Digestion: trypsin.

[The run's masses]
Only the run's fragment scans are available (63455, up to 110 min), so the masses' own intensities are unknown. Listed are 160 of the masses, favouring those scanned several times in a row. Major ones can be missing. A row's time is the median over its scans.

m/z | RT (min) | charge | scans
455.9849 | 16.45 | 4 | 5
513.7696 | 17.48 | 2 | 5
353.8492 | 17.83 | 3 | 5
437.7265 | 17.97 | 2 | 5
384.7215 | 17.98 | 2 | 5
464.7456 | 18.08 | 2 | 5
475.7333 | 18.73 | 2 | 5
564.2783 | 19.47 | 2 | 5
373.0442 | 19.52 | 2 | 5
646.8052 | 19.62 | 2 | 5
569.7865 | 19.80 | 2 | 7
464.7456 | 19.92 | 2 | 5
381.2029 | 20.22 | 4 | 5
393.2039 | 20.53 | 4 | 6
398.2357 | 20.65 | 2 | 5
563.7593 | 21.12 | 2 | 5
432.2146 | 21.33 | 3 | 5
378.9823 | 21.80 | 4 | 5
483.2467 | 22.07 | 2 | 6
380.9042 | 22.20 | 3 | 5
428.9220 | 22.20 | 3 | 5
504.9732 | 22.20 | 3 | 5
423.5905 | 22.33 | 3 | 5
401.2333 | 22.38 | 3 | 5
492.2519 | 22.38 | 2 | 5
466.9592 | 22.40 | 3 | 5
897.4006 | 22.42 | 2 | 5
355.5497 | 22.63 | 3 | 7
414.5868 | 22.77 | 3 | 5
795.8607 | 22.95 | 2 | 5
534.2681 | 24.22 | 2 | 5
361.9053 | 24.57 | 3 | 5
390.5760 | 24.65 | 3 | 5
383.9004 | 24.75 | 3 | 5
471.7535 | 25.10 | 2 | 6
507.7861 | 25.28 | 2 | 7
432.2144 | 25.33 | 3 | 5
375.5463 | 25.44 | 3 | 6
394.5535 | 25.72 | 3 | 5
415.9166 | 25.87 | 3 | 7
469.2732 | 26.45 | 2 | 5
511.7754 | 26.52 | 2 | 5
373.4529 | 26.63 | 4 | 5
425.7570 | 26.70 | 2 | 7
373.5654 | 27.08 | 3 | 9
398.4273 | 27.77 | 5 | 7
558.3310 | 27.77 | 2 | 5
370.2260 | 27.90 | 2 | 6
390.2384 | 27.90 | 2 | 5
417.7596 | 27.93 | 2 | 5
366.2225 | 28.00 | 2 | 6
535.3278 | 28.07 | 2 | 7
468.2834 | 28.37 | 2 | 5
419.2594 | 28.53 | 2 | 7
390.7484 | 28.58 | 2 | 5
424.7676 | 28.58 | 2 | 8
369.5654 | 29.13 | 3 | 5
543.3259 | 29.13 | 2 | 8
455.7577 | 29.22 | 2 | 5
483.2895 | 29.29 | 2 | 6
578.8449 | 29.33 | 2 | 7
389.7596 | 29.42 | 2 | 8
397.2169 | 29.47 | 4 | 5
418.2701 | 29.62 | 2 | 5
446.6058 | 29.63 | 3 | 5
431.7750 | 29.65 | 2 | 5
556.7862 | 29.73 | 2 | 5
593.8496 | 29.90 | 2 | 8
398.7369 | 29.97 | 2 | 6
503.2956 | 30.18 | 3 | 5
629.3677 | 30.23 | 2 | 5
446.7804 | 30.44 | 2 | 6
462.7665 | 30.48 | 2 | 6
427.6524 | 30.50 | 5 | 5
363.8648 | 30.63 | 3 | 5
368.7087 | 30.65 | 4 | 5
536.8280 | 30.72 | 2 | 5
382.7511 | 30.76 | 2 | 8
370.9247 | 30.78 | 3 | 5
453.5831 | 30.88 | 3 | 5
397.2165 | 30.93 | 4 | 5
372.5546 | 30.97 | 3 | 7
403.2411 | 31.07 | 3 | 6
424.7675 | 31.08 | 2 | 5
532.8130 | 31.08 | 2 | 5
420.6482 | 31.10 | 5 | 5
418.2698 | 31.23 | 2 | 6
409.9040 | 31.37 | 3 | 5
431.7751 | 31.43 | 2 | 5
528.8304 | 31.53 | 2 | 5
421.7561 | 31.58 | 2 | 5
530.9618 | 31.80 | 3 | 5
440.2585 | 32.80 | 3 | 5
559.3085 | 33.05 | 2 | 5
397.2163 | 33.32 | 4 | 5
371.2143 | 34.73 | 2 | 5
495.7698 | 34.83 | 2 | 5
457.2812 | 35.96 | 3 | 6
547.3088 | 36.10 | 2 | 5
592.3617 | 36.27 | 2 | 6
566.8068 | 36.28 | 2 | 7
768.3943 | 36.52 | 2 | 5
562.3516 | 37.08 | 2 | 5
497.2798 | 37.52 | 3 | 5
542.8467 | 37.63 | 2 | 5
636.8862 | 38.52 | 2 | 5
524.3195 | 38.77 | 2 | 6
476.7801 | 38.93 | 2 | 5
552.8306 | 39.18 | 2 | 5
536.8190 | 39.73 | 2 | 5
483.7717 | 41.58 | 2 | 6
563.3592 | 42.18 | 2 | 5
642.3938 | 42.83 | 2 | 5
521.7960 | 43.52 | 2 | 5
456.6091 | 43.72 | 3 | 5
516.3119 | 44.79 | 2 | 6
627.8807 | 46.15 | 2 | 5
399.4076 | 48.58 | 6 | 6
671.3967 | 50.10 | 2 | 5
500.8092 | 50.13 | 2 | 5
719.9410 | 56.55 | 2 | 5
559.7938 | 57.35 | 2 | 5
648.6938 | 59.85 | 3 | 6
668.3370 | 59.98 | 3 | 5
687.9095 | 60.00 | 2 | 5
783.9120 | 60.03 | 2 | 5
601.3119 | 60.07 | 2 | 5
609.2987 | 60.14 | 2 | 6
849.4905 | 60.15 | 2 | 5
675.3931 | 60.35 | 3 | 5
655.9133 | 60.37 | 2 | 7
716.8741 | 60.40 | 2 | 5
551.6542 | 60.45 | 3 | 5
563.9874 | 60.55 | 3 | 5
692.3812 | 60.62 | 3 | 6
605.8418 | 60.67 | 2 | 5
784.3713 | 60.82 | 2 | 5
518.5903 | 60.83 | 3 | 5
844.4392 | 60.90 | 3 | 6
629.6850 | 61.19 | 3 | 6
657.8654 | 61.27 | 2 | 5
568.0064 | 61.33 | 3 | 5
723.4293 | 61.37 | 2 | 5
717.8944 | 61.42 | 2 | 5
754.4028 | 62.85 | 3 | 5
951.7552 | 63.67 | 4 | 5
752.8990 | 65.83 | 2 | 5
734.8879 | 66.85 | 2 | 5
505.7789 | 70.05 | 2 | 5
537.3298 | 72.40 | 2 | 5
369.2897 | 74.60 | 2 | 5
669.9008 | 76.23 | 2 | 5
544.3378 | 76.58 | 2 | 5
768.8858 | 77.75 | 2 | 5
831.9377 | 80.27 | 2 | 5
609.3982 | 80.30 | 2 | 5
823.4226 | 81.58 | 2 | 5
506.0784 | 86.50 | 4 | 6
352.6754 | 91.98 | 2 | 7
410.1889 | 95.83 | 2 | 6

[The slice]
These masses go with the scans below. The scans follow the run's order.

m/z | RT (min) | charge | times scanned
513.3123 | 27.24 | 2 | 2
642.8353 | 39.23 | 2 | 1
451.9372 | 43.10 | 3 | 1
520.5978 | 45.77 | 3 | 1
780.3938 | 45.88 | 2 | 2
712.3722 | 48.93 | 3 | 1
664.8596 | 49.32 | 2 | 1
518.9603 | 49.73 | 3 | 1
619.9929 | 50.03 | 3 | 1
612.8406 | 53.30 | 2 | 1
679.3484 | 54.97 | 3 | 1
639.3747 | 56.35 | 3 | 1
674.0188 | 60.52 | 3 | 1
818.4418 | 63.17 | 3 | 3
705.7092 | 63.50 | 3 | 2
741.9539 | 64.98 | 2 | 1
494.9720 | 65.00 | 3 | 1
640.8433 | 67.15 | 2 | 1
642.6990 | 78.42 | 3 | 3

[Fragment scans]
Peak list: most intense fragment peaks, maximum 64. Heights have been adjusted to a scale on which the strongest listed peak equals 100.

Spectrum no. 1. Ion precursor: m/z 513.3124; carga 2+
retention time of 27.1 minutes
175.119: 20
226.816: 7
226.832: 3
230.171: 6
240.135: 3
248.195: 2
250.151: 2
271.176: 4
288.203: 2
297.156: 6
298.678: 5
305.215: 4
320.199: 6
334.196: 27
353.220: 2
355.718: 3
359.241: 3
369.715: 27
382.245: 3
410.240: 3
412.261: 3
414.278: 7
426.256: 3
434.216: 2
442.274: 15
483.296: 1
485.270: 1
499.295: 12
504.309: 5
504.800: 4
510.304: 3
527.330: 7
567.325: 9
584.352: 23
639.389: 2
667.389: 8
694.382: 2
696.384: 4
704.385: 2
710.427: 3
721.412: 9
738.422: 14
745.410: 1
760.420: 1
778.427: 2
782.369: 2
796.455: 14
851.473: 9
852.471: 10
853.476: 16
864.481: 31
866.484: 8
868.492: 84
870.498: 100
Interpretation: [TMTpro]-HGPAAIR
Reliability: 95%
Runners-up: n/a
What each peak is: 175.119 is y1, 240.135 is int PAA, 271.176 is y2-NH3, 288.203 is y2, 297.156 is int GPAA, 305.215 is intact tag, 334.196 is b4^2, 353.220 is int PAAI, 359.241 is y3, 369.715 is b5^2, 414.278 is a1, 426.256 is b6^2, 442.274 is b1, 499.295 is b2, 504.309 is precursor-H2O^2, 504.800 is precursor-NH3^2, 510.304 is y5-NH3, 527.330 is y5, 567.325 is y6-NH3, 584.352 is y6, 639.389 is a4, 667.389 is b4, 710.427 is a5, 738.422 is b5

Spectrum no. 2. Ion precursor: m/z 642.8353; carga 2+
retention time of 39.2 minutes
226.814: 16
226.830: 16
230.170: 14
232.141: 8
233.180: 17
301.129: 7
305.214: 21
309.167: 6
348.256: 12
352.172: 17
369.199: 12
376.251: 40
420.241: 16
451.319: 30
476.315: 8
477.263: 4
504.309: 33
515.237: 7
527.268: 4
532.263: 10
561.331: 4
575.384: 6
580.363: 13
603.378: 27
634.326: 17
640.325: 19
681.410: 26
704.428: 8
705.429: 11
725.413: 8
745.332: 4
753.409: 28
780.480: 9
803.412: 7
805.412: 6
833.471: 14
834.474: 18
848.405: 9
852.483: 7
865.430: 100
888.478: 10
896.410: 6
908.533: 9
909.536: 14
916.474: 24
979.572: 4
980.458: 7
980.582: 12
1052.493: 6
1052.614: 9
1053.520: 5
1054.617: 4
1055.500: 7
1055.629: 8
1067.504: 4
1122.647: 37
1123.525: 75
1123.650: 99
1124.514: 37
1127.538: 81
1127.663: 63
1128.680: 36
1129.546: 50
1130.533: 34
Interpretation: [TMTpro]-N[Deamidated]GYLYHGR
Reliability: 99%
Runners-up: n/a
What each peak is: 232.141 is y2, 305.214 is intact tag, 352.172 is y3-NH3, 369.199 is y3, 420.241 is b1, 477.263 is b2, 515.237 is y4-NH3, 527.268 is b6^2, 532.263 is y4, 634.326 is precursor-NH3^2, 640.325 is b3, 725.413 is a4, 753.409 is b4, 848.405 is y7-NH3, 865.430 is y7, 888.478 is a5, 916.474 is b5

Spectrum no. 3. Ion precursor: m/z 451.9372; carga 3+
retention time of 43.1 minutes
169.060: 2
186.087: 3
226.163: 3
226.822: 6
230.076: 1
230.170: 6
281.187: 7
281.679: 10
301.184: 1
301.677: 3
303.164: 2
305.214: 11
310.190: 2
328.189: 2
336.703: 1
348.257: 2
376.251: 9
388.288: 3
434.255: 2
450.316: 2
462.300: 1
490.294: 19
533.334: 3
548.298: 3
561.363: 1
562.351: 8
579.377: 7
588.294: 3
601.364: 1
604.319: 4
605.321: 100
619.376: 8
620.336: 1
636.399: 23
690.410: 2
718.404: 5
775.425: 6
Interpretation: [TMTpro]-ANDLGQK[TMTpro]
Reliability: 99%
Runners-up: n/a
What each peak is: 186.087 is int GQ, 226.163 is y1^2, 230.076 is int ND, 281.679 is y2-NH3^2, 305.214 is intact tag, 310.190 is y3-NH3^2, 348.257 is a1, 376.251 is b1, 462.300 is a2, 490.294 is b2, 561.363 is y2-H2O, 562.351 is y2-NH3, 579.377 is y2, 588.294 is b3-NH3, 605.321 is b3, 619.376 is y3-NH3, 636.399 is y3, 690.410 is a4, 718.404 is b4, 775.425 is b5

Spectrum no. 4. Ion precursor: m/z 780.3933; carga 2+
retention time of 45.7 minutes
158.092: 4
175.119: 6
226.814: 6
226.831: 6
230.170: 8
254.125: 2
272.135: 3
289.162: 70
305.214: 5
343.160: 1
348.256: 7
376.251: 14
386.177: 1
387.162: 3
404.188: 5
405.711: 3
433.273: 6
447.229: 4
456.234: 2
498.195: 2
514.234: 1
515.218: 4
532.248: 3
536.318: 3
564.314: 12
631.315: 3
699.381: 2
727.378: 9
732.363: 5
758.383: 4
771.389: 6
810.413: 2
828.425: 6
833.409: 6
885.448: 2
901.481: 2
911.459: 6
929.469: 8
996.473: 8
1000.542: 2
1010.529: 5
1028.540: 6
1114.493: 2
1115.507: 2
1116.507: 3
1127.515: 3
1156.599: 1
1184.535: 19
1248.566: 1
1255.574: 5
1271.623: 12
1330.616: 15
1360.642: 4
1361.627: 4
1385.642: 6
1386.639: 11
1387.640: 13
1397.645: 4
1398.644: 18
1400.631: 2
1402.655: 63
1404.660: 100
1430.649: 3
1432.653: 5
Interpretation: [TMTpro]-AGMYTTVQDGGR
Reliability: 99%
Runners-up: n/a
What each peak is: 158.092 is y1-NH3, 175.119 is y1, 272.135 is y3-NH3, 289.162 is y3, 305.214 is intact tag, 343.160 is int VQD, 348.256 is a1, 376.251 is b1, 386.177 is y4-H2O, 387.162 is y4-NH3, 404.188 is y4, 433.273 is b2, 514.234 is y5-H2O, 515.218 is y5-NH3, 532.248 is y5, 536.318 is a3, 564.314 is b3, 631.315 is y6, 699.381 is a4, 727.378 is b4, 732.363 is y7, 771.389 is precursor-H2O^2, 810.413 is b5-H2O, 828.425 is b5, 833.409 is y8, 901.481 is a6, 911.459 is b6-H2O, 929.469 is b6, 996.473 is y9, 1000.542 is a7, 1010.529 is b7-H2O, 1028.540 is b7, 1127.515 is y10, 1156.599 is b8, 1184.535 is y11, 1271.623 is b9

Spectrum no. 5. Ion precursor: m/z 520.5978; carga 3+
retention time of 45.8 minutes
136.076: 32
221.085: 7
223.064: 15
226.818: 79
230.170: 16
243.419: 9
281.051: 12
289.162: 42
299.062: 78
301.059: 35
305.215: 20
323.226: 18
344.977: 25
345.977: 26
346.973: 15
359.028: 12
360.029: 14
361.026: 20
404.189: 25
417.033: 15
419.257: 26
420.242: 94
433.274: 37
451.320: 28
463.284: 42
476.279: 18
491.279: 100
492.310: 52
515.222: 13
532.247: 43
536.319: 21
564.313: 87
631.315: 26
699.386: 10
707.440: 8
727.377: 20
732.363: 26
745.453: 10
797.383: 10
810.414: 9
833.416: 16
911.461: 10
The same neutral mass as scan 4, in a different charge state and at about the same time. Recurring here: that scan's b3, b4, y3, y4, y5, y6, y7 and y8.
Interpretation: [TMTpro]-AGMYTTVQDGGR
Reliability: 99%
Runners-up: n/a
What each peak is: 136.076 is immonium Y, 289.162 is y3, 305.215 is intact tag, 404.189 is y4, 433.274 is b2, 515.222 is y5-NH3, 532.247 is y5, 536.319 is a3, 564.313 is b3, 631.315 is y6, 699.386 is a4, 727.377 is b4, 732.363 is y7, 810.414 is b5-H2O, 833.416 is y8, 911.461 is b6-H2O

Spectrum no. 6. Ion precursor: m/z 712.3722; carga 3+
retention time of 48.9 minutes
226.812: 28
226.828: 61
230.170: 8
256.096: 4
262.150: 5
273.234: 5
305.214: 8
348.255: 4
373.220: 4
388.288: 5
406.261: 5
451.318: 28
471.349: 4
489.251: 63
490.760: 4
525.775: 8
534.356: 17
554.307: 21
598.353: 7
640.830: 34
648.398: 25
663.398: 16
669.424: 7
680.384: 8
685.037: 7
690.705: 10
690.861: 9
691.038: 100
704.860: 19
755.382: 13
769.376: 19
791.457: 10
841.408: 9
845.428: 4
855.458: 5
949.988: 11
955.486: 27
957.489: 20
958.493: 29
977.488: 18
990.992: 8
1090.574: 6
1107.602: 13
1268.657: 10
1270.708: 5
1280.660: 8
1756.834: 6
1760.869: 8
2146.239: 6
Interpretation: [TMTpro]-TREGNDLW[Trp->Kynurenin]QEM[Oxidation]K[TMTpro]
Reliability: 90%
Runners-up: n/a
What each peak is: 305.214 is intact tag, 406.261 is b1, 451.318 is y1, 489.251 is b6^2, 534.356 is y2-CH4SO, 598.353 is y2, 640.830 is b8^2, 663.398 is y3-CH4SO, 691.038 is precursor-CH4SO^3, 704.860 is b9^2, 769.376 is b10^2, 791.457 is y4-CH4SO, 855.458 is y4, 977.488 is b6, 1090.574 is b7, 1280.660 is b8

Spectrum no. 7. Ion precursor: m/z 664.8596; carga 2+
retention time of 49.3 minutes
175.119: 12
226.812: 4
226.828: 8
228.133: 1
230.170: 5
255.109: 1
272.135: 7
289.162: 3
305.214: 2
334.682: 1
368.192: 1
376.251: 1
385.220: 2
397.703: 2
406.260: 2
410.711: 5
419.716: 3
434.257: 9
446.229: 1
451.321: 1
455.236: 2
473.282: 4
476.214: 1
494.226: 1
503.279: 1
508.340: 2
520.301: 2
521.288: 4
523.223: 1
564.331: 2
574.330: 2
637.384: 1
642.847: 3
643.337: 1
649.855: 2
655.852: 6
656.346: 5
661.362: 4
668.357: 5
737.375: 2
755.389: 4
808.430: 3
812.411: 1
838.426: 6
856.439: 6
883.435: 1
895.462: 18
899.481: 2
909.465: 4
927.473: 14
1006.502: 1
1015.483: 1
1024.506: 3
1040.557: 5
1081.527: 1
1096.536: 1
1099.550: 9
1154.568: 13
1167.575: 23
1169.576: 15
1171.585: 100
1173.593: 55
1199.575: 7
Interpretation: [TMTpro]-ESFSTAINR
Reliability: 99%
Runners-up: n/a
What each peak is: 175.119 is y1, 272.135 is y2-NH3, 289.162 is y2, 305.214 is intact tag, 385.220 is y3-NH3, 406.260 is a1, 434.257 is b1, 473.282 is y4, 503.279 is b2-H2O, 521.288 is b2, 574.330 is y5, 655.852 is precursor-H2O^2, 656.346 is precursor-NH3^2, 661.362 is y6, 668.357 is b3, 737.375 is b4-H2O, 755.389 is b4, 808.430 is y7, 838.426 is b5-H2O, 856.439 is b5, 895.462 is y8, 899.481 is a6, 909.465 is b6-H2O, 927.473 is b6, 1040.557 is b7

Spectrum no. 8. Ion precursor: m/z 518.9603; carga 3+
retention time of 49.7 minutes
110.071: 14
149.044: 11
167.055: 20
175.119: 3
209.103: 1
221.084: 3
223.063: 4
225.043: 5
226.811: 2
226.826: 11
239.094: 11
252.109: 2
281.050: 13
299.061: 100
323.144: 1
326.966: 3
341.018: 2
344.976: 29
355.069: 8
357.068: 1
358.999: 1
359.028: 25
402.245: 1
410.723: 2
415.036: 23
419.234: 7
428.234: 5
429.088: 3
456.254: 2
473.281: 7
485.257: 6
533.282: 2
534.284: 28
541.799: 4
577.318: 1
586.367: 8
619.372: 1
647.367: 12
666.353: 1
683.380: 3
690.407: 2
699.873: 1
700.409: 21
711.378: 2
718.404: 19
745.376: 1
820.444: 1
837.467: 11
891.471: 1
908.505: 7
Interpretation: [TMTpro]-NDIAHNLAQVR
Reliability: 99%
Runners-up: n/a
What each peak is: 110.071 is immonium H, 175.119 is y1, 323.144 is int AHN, 402.245 is y3, 410.723 is y7-NH3^2, 419.234 is y7^2, 428.234 is b5^2, 456.254 is y4-NH3, 473.281 is y4, 485.257 is b6^2, 533.282 is b7-NH3^2, 534.284 is b2, 541.799 is b7^2, 577.318 is b8^2, 586.367 is y5, 619.372 is a3, 647.367 is b3, 683.380 is y6-NH3, 690.407 is a4, 700.409 is y6, 718.404 is b4, 820.444 is y7-NH3, 837.467 is y7, 891.471 is y8-NH3, 908.505 is y8

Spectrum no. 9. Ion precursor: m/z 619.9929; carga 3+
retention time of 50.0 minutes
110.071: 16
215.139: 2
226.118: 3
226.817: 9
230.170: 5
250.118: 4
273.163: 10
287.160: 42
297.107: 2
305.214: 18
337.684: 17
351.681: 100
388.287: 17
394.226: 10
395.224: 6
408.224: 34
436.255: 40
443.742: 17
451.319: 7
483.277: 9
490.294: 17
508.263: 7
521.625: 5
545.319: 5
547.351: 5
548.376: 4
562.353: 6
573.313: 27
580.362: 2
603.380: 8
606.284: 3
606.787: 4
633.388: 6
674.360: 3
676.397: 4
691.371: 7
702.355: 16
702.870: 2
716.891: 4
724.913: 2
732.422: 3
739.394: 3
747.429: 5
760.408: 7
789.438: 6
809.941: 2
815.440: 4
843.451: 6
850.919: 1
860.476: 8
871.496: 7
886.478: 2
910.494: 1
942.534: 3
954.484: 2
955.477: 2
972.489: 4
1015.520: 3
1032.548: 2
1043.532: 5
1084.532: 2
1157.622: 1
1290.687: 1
Interpretation: [TMTpro]-MHELAEK[TMTpro]NYD
Reliability: 99%
Runners-up: n/a
What each peak is: 110.071 is immonium H, 287.160 is b2^2, 297.107 is y2, 305.214 is intact tag, 351.681 is b3^2, 408.224 is b4^2, 436.255 is b1, 443.742 is b5^2, 508.263 is b6^2, 545.319 is a2, 547.351 is int K[TMTpro]N, 562.353 is int EK[TMTpro], 573.313 is b2, 633.388 is int AEK[TMTpro], 674.360 is a3, 676.397 is int EK[TMTpro]N, 702.355 is b3, 747.429 is int AEK[TMTpro]N, 815.440 is b4, 843.451 is y4, 886.478 is b5, 954.484 is y5-H2O, 955.477 is y5-NH3, 972.489 is y5, 1015.520 is b6, 1043.532 is y6

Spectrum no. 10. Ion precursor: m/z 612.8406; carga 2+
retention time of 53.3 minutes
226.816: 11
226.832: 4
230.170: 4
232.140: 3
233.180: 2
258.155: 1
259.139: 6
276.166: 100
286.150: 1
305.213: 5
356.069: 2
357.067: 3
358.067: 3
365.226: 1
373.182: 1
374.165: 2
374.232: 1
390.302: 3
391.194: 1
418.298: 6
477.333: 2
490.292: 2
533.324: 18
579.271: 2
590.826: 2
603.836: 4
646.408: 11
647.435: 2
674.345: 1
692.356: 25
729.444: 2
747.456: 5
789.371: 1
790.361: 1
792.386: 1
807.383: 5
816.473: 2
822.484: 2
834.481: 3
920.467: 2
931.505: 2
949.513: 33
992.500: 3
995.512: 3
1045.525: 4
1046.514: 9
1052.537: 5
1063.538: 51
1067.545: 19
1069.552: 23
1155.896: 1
Interpretation: [TMTpro]-LDLTSDTR
Reliability: 99%
Runners-up: n/a
What each peak is: 258.155 is y2-H2O, 259.139 is y2-NH3, 276.166 is y2, 305.213 is intact tag, 373.182 is y3-H2O, 374.165 is y3-NH3, 390.302 is a1, 391.194 is y3, 418.298 is b1, 533.324 is b2, 579.271 is y5, 603.836 is precursor-H2O^2, 646.408 is b3, 674.345 is y6-H2O, 692.356 is y6, 729.444 is b4-H2O, 747.456 is b4, 789.371 is y7-H2O, 790.361 is y7-NH3, 807.383 is y7, 816.473 is b5-H2O, 834.481 is b5, 931.505 is b6-H2O, 949.513 is b6

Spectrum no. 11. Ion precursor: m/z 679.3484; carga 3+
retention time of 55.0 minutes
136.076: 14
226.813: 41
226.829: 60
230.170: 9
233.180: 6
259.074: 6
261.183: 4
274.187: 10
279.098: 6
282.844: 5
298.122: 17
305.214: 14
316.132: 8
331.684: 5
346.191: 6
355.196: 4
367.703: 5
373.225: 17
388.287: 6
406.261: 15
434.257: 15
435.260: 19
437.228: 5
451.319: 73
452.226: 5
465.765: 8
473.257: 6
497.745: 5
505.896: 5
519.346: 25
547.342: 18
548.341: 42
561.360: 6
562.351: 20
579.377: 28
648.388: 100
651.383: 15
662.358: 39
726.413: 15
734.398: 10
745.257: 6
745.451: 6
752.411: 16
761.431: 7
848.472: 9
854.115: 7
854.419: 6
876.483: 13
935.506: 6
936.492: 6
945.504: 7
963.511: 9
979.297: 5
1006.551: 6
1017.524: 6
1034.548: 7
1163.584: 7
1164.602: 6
Interpretation: [TMTpro]-TLEPMSAEM[Oxidation]M[Oxidation]QK[TMTpro]
Reliability: 99%
Runners-up: n/a
What each peak is: 298.122 is int PMS-H2O, 305.214 is intact tag, 316.132 is int PMS, 355.196 is y3-NH3^2, 406.261 is b1, 437.228 is y4^2, 451.319 is y1, 519.346 is b2, 562.351 is y2-NH3, 579.377 is y2, 648.388 is b3, 726.413 is y3, 876.483 is b5, 945.504 is b6-H2O, 963.511 is b6, 1006.551 is a7, 1034.548 is b7, 1163.584 is b8

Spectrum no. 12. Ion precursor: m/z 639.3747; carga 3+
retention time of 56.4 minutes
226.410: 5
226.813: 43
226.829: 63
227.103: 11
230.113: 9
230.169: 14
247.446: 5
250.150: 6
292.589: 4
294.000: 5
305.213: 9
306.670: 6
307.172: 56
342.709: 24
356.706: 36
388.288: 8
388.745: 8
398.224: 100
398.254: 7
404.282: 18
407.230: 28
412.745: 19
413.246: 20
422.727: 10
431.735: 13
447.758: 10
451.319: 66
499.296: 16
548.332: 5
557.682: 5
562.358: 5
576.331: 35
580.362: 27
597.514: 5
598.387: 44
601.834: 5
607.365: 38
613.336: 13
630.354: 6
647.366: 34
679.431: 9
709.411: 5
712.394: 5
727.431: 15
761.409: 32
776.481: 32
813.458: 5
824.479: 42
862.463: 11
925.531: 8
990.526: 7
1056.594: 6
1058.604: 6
Interpretation: [TMTpro]-GHNVTVIDPVEK[TMTpro]
Reliability: 99%
Runners-up: n/a
What each peak is: 250.150 is b2^2, 305.213 is intact tag, 307.172 is b3^2, 356.706 is b4^2, 388.745 is y4^2, 398.224 is b5-H2O^2, 407.230 is b5^2, 447.758 is b6-H2O^2, 451.319 is y1, 499.296 is b2, 580.362 is y2, 613.336 is b3, 679.431 is y3, 709.411 is y10^2, 776.481 is y4, 813.458 is b5

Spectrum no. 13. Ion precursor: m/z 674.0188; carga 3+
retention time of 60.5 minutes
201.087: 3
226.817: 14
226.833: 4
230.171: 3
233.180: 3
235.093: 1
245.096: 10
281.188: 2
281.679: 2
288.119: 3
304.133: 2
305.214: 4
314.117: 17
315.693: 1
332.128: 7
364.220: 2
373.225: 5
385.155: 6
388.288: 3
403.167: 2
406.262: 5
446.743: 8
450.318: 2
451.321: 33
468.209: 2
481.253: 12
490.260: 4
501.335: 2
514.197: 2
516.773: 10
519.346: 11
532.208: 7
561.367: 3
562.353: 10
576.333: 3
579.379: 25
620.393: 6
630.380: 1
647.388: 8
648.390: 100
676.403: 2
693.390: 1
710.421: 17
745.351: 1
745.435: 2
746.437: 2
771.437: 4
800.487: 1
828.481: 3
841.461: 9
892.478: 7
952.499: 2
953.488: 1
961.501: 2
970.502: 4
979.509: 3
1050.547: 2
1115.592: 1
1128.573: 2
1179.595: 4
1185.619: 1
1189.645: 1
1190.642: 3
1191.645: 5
Against scan 11, the neutral mass is about 15.99 Da lighter. Shared peaks include scan 11's b1, b2, b3, y1 and y2. Shifted by that mass: scan 11's y3 to 710.421.
Interpretation: [TMTpro]-TLEPM[Oxidation]SAEMMQK[TMTpro]
Reliability: 99%
Runners-up: n/a
What each peak is: 201.087 is int AE, 245.096 is int PM[Oxidation], 281.679 is y2-NH3^2, 288.119 is int SAE, 305.214 is intact tag, 314.117 is int PM[Oxidation]S-H2O, 332.128 is int PM[Oxidation]S, 403.167 is int PM[Oxidation]SA, 406.262 is b1, 451.321 is y1, 501.335 is b2-H2O, 519.346 is b2, 532.208 is int PM[Oxidation]SAE, 561.367 is y2-H2O, 562.353 is y2-NH3, 579.379 is y2, 620.393 is a3, 630.380 is b3-H2O, 648.390 is b3, 693.390 is y3-NH3, 710.421 is y3, 745.435 is b4, 828.481 is b5-CH4SO, 841.461 is y4, 892.478 is b5, 952.499 is y5-H2O, 961.501 is b6-H2O, 970.502 is y5, 979.509 is b6, 1050.547 is b7, 1115.592 is b8-CH4SO, 1128.573 is y7, 1179.595 is b8

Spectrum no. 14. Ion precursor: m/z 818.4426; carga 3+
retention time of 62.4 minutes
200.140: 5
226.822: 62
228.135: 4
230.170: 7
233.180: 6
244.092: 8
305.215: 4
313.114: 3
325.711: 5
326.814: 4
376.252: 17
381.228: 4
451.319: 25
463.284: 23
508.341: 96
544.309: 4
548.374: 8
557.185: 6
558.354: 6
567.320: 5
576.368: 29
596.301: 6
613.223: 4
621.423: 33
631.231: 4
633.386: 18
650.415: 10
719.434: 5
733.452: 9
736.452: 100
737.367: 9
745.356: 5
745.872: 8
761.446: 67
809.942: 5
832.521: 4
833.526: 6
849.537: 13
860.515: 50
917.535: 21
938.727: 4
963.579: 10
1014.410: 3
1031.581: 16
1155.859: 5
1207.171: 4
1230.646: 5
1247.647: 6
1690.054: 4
Interpretation: [TMTpro]-ASIGQVGNTDNENIN[Deamidated]LGK[TMTpro]
Reliability: 99%
Runners-up: n/a
What each peak is: 200.140 is int QV-CO, 228.135 is int QV, 244.092 is int NE, 305.215 is intact tag, 376.252 is b1, 451.319 is y1, 463.284 is b2, 508.341 is y2, 548.374 is a3, 558.354 is b3-H2O, 576.368 is b3, 621.423 is y3, 633.386 is b4, 733.452 is a5, 736.452 is y4, 761.446 is b5, 832.521 is a6, 849.537 is y5, 860.515 is b6, 917.535 is b7, 963.579 is y6, 1031.581 is b8, 1247.647 is b10

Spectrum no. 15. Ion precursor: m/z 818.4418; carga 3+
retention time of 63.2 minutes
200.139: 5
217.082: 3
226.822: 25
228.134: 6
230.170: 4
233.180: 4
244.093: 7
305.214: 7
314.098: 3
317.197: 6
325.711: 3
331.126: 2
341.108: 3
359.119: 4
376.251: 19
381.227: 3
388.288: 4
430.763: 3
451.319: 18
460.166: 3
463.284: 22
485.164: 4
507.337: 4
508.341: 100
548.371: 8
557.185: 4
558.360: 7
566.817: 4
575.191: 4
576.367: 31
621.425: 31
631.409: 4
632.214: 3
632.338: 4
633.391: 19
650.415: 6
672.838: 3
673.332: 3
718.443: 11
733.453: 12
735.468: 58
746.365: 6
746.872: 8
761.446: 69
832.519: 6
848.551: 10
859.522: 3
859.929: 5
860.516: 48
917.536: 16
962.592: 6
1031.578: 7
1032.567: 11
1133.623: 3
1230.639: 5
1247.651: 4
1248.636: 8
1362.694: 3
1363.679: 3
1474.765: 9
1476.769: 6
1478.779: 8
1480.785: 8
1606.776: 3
Interpretation: [TMTpro]-ASIGQVGN[Deamidated]TDNENINLGK[TMTpro]
Reliability: 50%
Runners-up: [TMTpro]-ASIGQVGNTDN[Deamidated]ENINLGK[TMTpro] (40%)
Too few site-determining ions to place the modification firmly.
What each peak is for the leading candidate: 200.139 is int QV-CO, 217.082 is int N[Deamidated]T, 228.134 is int QV, 244.093 is int NE, 305.214 is intact tag, 331.126 is int TDN, 341.108 is int DNE-H2O, 359.119 is int DNE, 376.251 is b1, 451.319 is y1, 460.166 is int TDNE, 463.284 is b2, 508.341 is y2, 548.371 is a3, 558.360 is b3-H2O, 576.367 is b3, 621.425 is y3, 633.391 is b4, 718.443 is y4-NH3, 733.453 is a5, 735.468 is y4, 761.446 is b5, 832.519 is a6, 848.551 is y5, 860.516 is b6, 917.536 is b7, 962.592 is y6, 1032.567 is b8, 1248.636 is b10

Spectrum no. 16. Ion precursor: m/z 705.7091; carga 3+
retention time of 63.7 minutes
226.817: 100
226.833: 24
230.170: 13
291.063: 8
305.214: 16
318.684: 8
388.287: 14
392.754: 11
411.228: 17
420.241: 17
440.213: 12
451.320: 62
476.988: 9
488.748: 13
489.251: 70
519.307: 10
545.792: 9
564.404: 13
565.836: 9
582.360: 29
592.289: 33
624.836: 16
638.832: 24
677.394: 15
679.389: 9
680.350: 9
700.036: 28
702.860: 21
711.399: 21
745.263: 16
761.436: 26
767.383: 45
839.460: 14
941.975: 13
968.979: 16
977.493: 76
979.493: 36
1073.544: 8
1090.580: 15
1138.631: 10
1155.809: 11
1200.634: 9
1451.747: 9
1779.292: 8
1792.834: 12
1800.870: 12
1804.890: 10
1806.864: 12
Compared with scan 6, this peptide measures about 19.99 Da lighter. Recurring here: that scan's b6, b6^2, b7 and y1.
Interpretation: [TMTpro]-TREGNDLWQEMK[TMTpro]
Reliability: 99%
Runners-up: n/a
What each peak is: 305.214 is intact tag, 411.228 is y4-H2O^2, 451.320 is y1, 489.251 is b6^2, 545.792 is b7^2, 582.360 is y2, 638.832 is b8^2, 700.036 is precursor-NH3^3, 702.860 is b9^2, 711.399 is y3, 767.383 is b10^2, 839.460 is y4, 977.493 is b6, 1073.544 is b7-NH3, 1090.580 is b7, 1138.631 is y6

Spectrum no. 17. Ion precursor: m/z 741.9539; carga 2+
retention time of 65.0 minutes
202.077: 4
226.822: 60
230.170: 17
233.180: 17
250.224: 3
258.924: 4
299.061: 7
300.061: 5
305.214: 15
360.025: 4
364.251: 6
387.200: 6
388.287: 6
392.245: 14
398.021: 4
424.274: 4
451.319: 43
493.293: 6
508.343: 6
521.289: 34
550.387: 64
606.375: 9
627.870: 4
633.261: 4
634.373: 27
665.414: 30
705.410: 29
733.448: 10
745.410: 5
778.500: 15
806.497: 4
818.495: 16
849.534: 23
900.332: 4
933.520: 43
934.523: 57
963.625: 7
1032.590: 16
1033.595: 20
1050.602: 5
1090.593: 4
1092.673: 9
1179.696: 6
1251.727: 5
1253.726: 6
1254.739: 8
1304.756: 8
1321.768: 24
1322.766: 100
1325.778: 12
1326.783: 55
Interpretation: [TMTpro]-SEIALDVK[TMTpro]
Reliability: 99%
Runners-up: n/a
What each peak is: 305.214 is intact tag, 364.251 is a1, 392.245 is b1, 451.319 is y1, 493.293 is a2, 521.289 is b2, 550.387 is y2, 606.375 is a3, 634.373 is b3, 665.414 is y3, 705.410 is b4, 733.448 is precursor-NH3^2, 778.500 is y4, 818.495 is b5, 849.534 is y5, 933.520 is b6, 1032.590 is b7, 1033.595 is b7 M+1

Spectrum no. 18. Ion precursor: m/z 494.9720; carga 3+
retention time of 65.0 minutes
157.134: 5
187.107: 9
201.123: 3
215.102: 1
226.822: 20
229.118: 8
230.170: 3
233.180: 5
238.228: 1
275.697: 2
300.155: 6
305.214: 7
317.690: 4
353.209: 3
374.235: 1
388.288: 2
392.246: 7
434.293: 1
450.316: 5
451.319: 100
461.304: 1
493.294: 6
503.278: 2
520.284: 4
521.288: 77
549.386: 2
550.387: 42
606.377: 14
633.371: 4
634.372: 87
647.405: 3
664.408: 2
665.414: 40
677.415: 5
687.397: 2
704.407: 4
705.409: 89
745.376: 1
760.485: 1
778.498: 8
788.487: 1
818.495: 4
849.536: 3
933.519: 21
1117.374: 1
Same neutral mass as scan 17, in a different charge state and at about the same time. Recurring here: that scan's b4, b5, b6, y1, y2, y3, y4 and y5.
Interpretation: [TMTpro]-SEIALDVK[TMTpro]
Reliability: 99%
Runners-up: n/a
What each peak is: 187.107 is int DV-CO, 201.123 is int LD-CO, 215.102 is int DV, 229.118 is int LD, 275.697 is y2^2, 300.155 is int ALD, 305.214 is intact tag, 392.246 is b1, 434.293 is y1-NH3, 451.319 is y1, 493.294 is a2, 503.278 is b2-H2O, 521.288 is b2, 550.387 is y2, 606.377 is a3, 634.372 is b3, 647.405 is y3-H2O, 665.414 is y3, 677.415 is a4, 687.397 is b4-H2O, 705.409 is b4, 760.485 is y4-H2O, 778.498 is y4, 818.495 is b5, 849.536 is y5, 933.519 is b6

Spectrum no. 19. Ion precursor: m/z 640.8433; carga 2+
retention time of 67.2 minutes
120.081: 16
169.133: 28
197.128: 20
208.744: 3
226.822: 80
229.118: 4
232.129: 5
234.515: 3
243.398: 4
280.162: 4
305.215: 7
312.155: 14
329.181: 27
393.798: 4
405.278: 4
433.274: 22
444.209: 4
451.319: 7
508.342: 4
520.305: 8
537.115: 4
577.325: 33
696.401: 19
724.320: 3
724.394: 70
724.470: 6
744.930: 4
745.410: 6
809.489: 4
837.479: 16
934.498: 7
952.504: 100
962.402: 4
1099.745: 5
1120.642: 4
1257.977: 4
Interpretation: [TMTpro]-QSGFLDPVN
Reliability: 99%
Runners-up: n/a
What each peak is: 120.081 is immonium F, 169.133 is int PV-CO, 197.128 is int PV, 229.118 is int LD, 232.129 is y2, 305.215 is intact tag, 312.155 is y3-NH3, 329.181 is y3, 405.278 is a1, 433.274 is b1, 444.209 is y4, 520.305 is b2, 577.325 is b3, 696.401 is a4, 724.394 is b4, 837.479 is b5, 934.498 is b6-H2O, 952.504 is b6

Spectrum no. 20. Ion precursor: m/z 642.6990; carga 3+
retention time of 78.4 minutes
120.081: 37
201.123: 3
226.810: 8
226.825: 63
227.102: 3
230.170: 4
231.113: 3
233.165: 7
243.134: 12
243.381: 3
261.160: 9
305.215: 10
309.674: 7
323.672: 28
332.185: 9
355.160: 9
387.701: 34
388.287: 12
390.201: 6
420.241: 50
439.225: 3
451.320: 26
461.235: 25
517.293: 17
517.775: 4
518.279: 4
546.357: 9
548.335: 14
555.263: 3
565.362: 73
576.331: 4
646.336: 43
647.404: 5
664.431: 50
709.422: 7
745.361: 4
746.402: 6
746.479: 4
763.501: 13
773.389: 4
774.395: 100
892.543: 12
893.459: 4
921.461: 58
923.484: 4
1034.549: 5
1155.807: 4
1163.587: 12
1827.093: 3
Interpretation: [TMTpro]-DPEQFIEVVNK[TMTpro]
Reliability: 99%
Runners-up: n/a
What each peak is: 120.081 is immonium F, 227.102 is int PE, 233.165 is int FI-CO, 243.134 is int IE, 261.160 is int FI, 305.215 is intact tag, 355.160 is int PEQ, 390.201 is int FIE, 420.241 is b1, 451.320 is y1, 517.293 is b2, 548.335 is y2-NH3, 565.362 is y2, 646.336 is b3, 647.404 is y3-NH3, 664.431 is y3, 746.402 is a4, 746.479 is y4-NH3, 763.501 is y4, 774.395 is b4, 892.543 is y5, 921.461 is b5, 1034.549 is b6, 1163.587 is b7

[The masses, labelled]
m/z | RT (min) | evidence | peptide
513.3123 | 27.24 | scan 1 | [TMTpro]-HGPAAIR
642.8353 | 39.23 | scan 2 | [TMTpro]-N[Deamidated]GYLYHGR
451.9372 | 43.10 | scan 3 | [TMTpro]-ANDLGQK[TMTpro]
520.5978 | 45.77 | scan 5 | [TMTpro]-AGMYTTVQDGGR
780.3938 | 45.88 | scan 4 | [TMTpro]-AGMYTTVQDGGR
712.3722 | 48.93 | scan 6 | [TMTpro]-TREGNDLW[Trp->Kynurenin]QEM[Oxidation]K[TMTpro]
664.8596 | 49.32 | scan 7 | [TMTpro]-ESFSTAINR
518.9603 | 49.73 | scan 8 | [TMTpro]-NDIAHNLAQVR
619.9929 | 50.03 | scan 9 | [TMTpro]-MHELAEK[TMTpro]NYD
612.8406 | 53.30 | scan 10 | [TMTpro]-LDLTSDTR
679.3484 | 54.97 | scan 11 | [TMTpro]-TLEPMSAEM[Oxidation]M[Oxidation]QK[TMTpro]
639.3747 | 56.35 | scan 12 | [TMTpro]-GHNVTVIDPVEK[TMTpro]
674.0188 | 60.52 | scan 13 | [TMTpro]-TLEPM[Oxidation]SAEMMQK[TMTpro]
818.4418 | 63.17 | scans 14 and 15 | [TMTpro]-ASIGQVGNTDNENIN[Deamidated]LGK[TMTpro]
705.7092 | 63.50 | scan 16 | [TMTpro]-TREGNDLWQEMK[TMTpro]
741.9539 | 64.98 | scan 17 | [TMTpro]-SEIALDVK[TMTpro]
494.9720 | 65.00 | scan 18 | [TMTpro]-SEIALDVK[TMTpro]
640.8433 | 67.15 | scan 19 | [TMTpro]-QSGFLDPVN
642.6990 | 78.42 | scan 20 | [TMTpro]-DPEQFIEVVNK[TMTpro]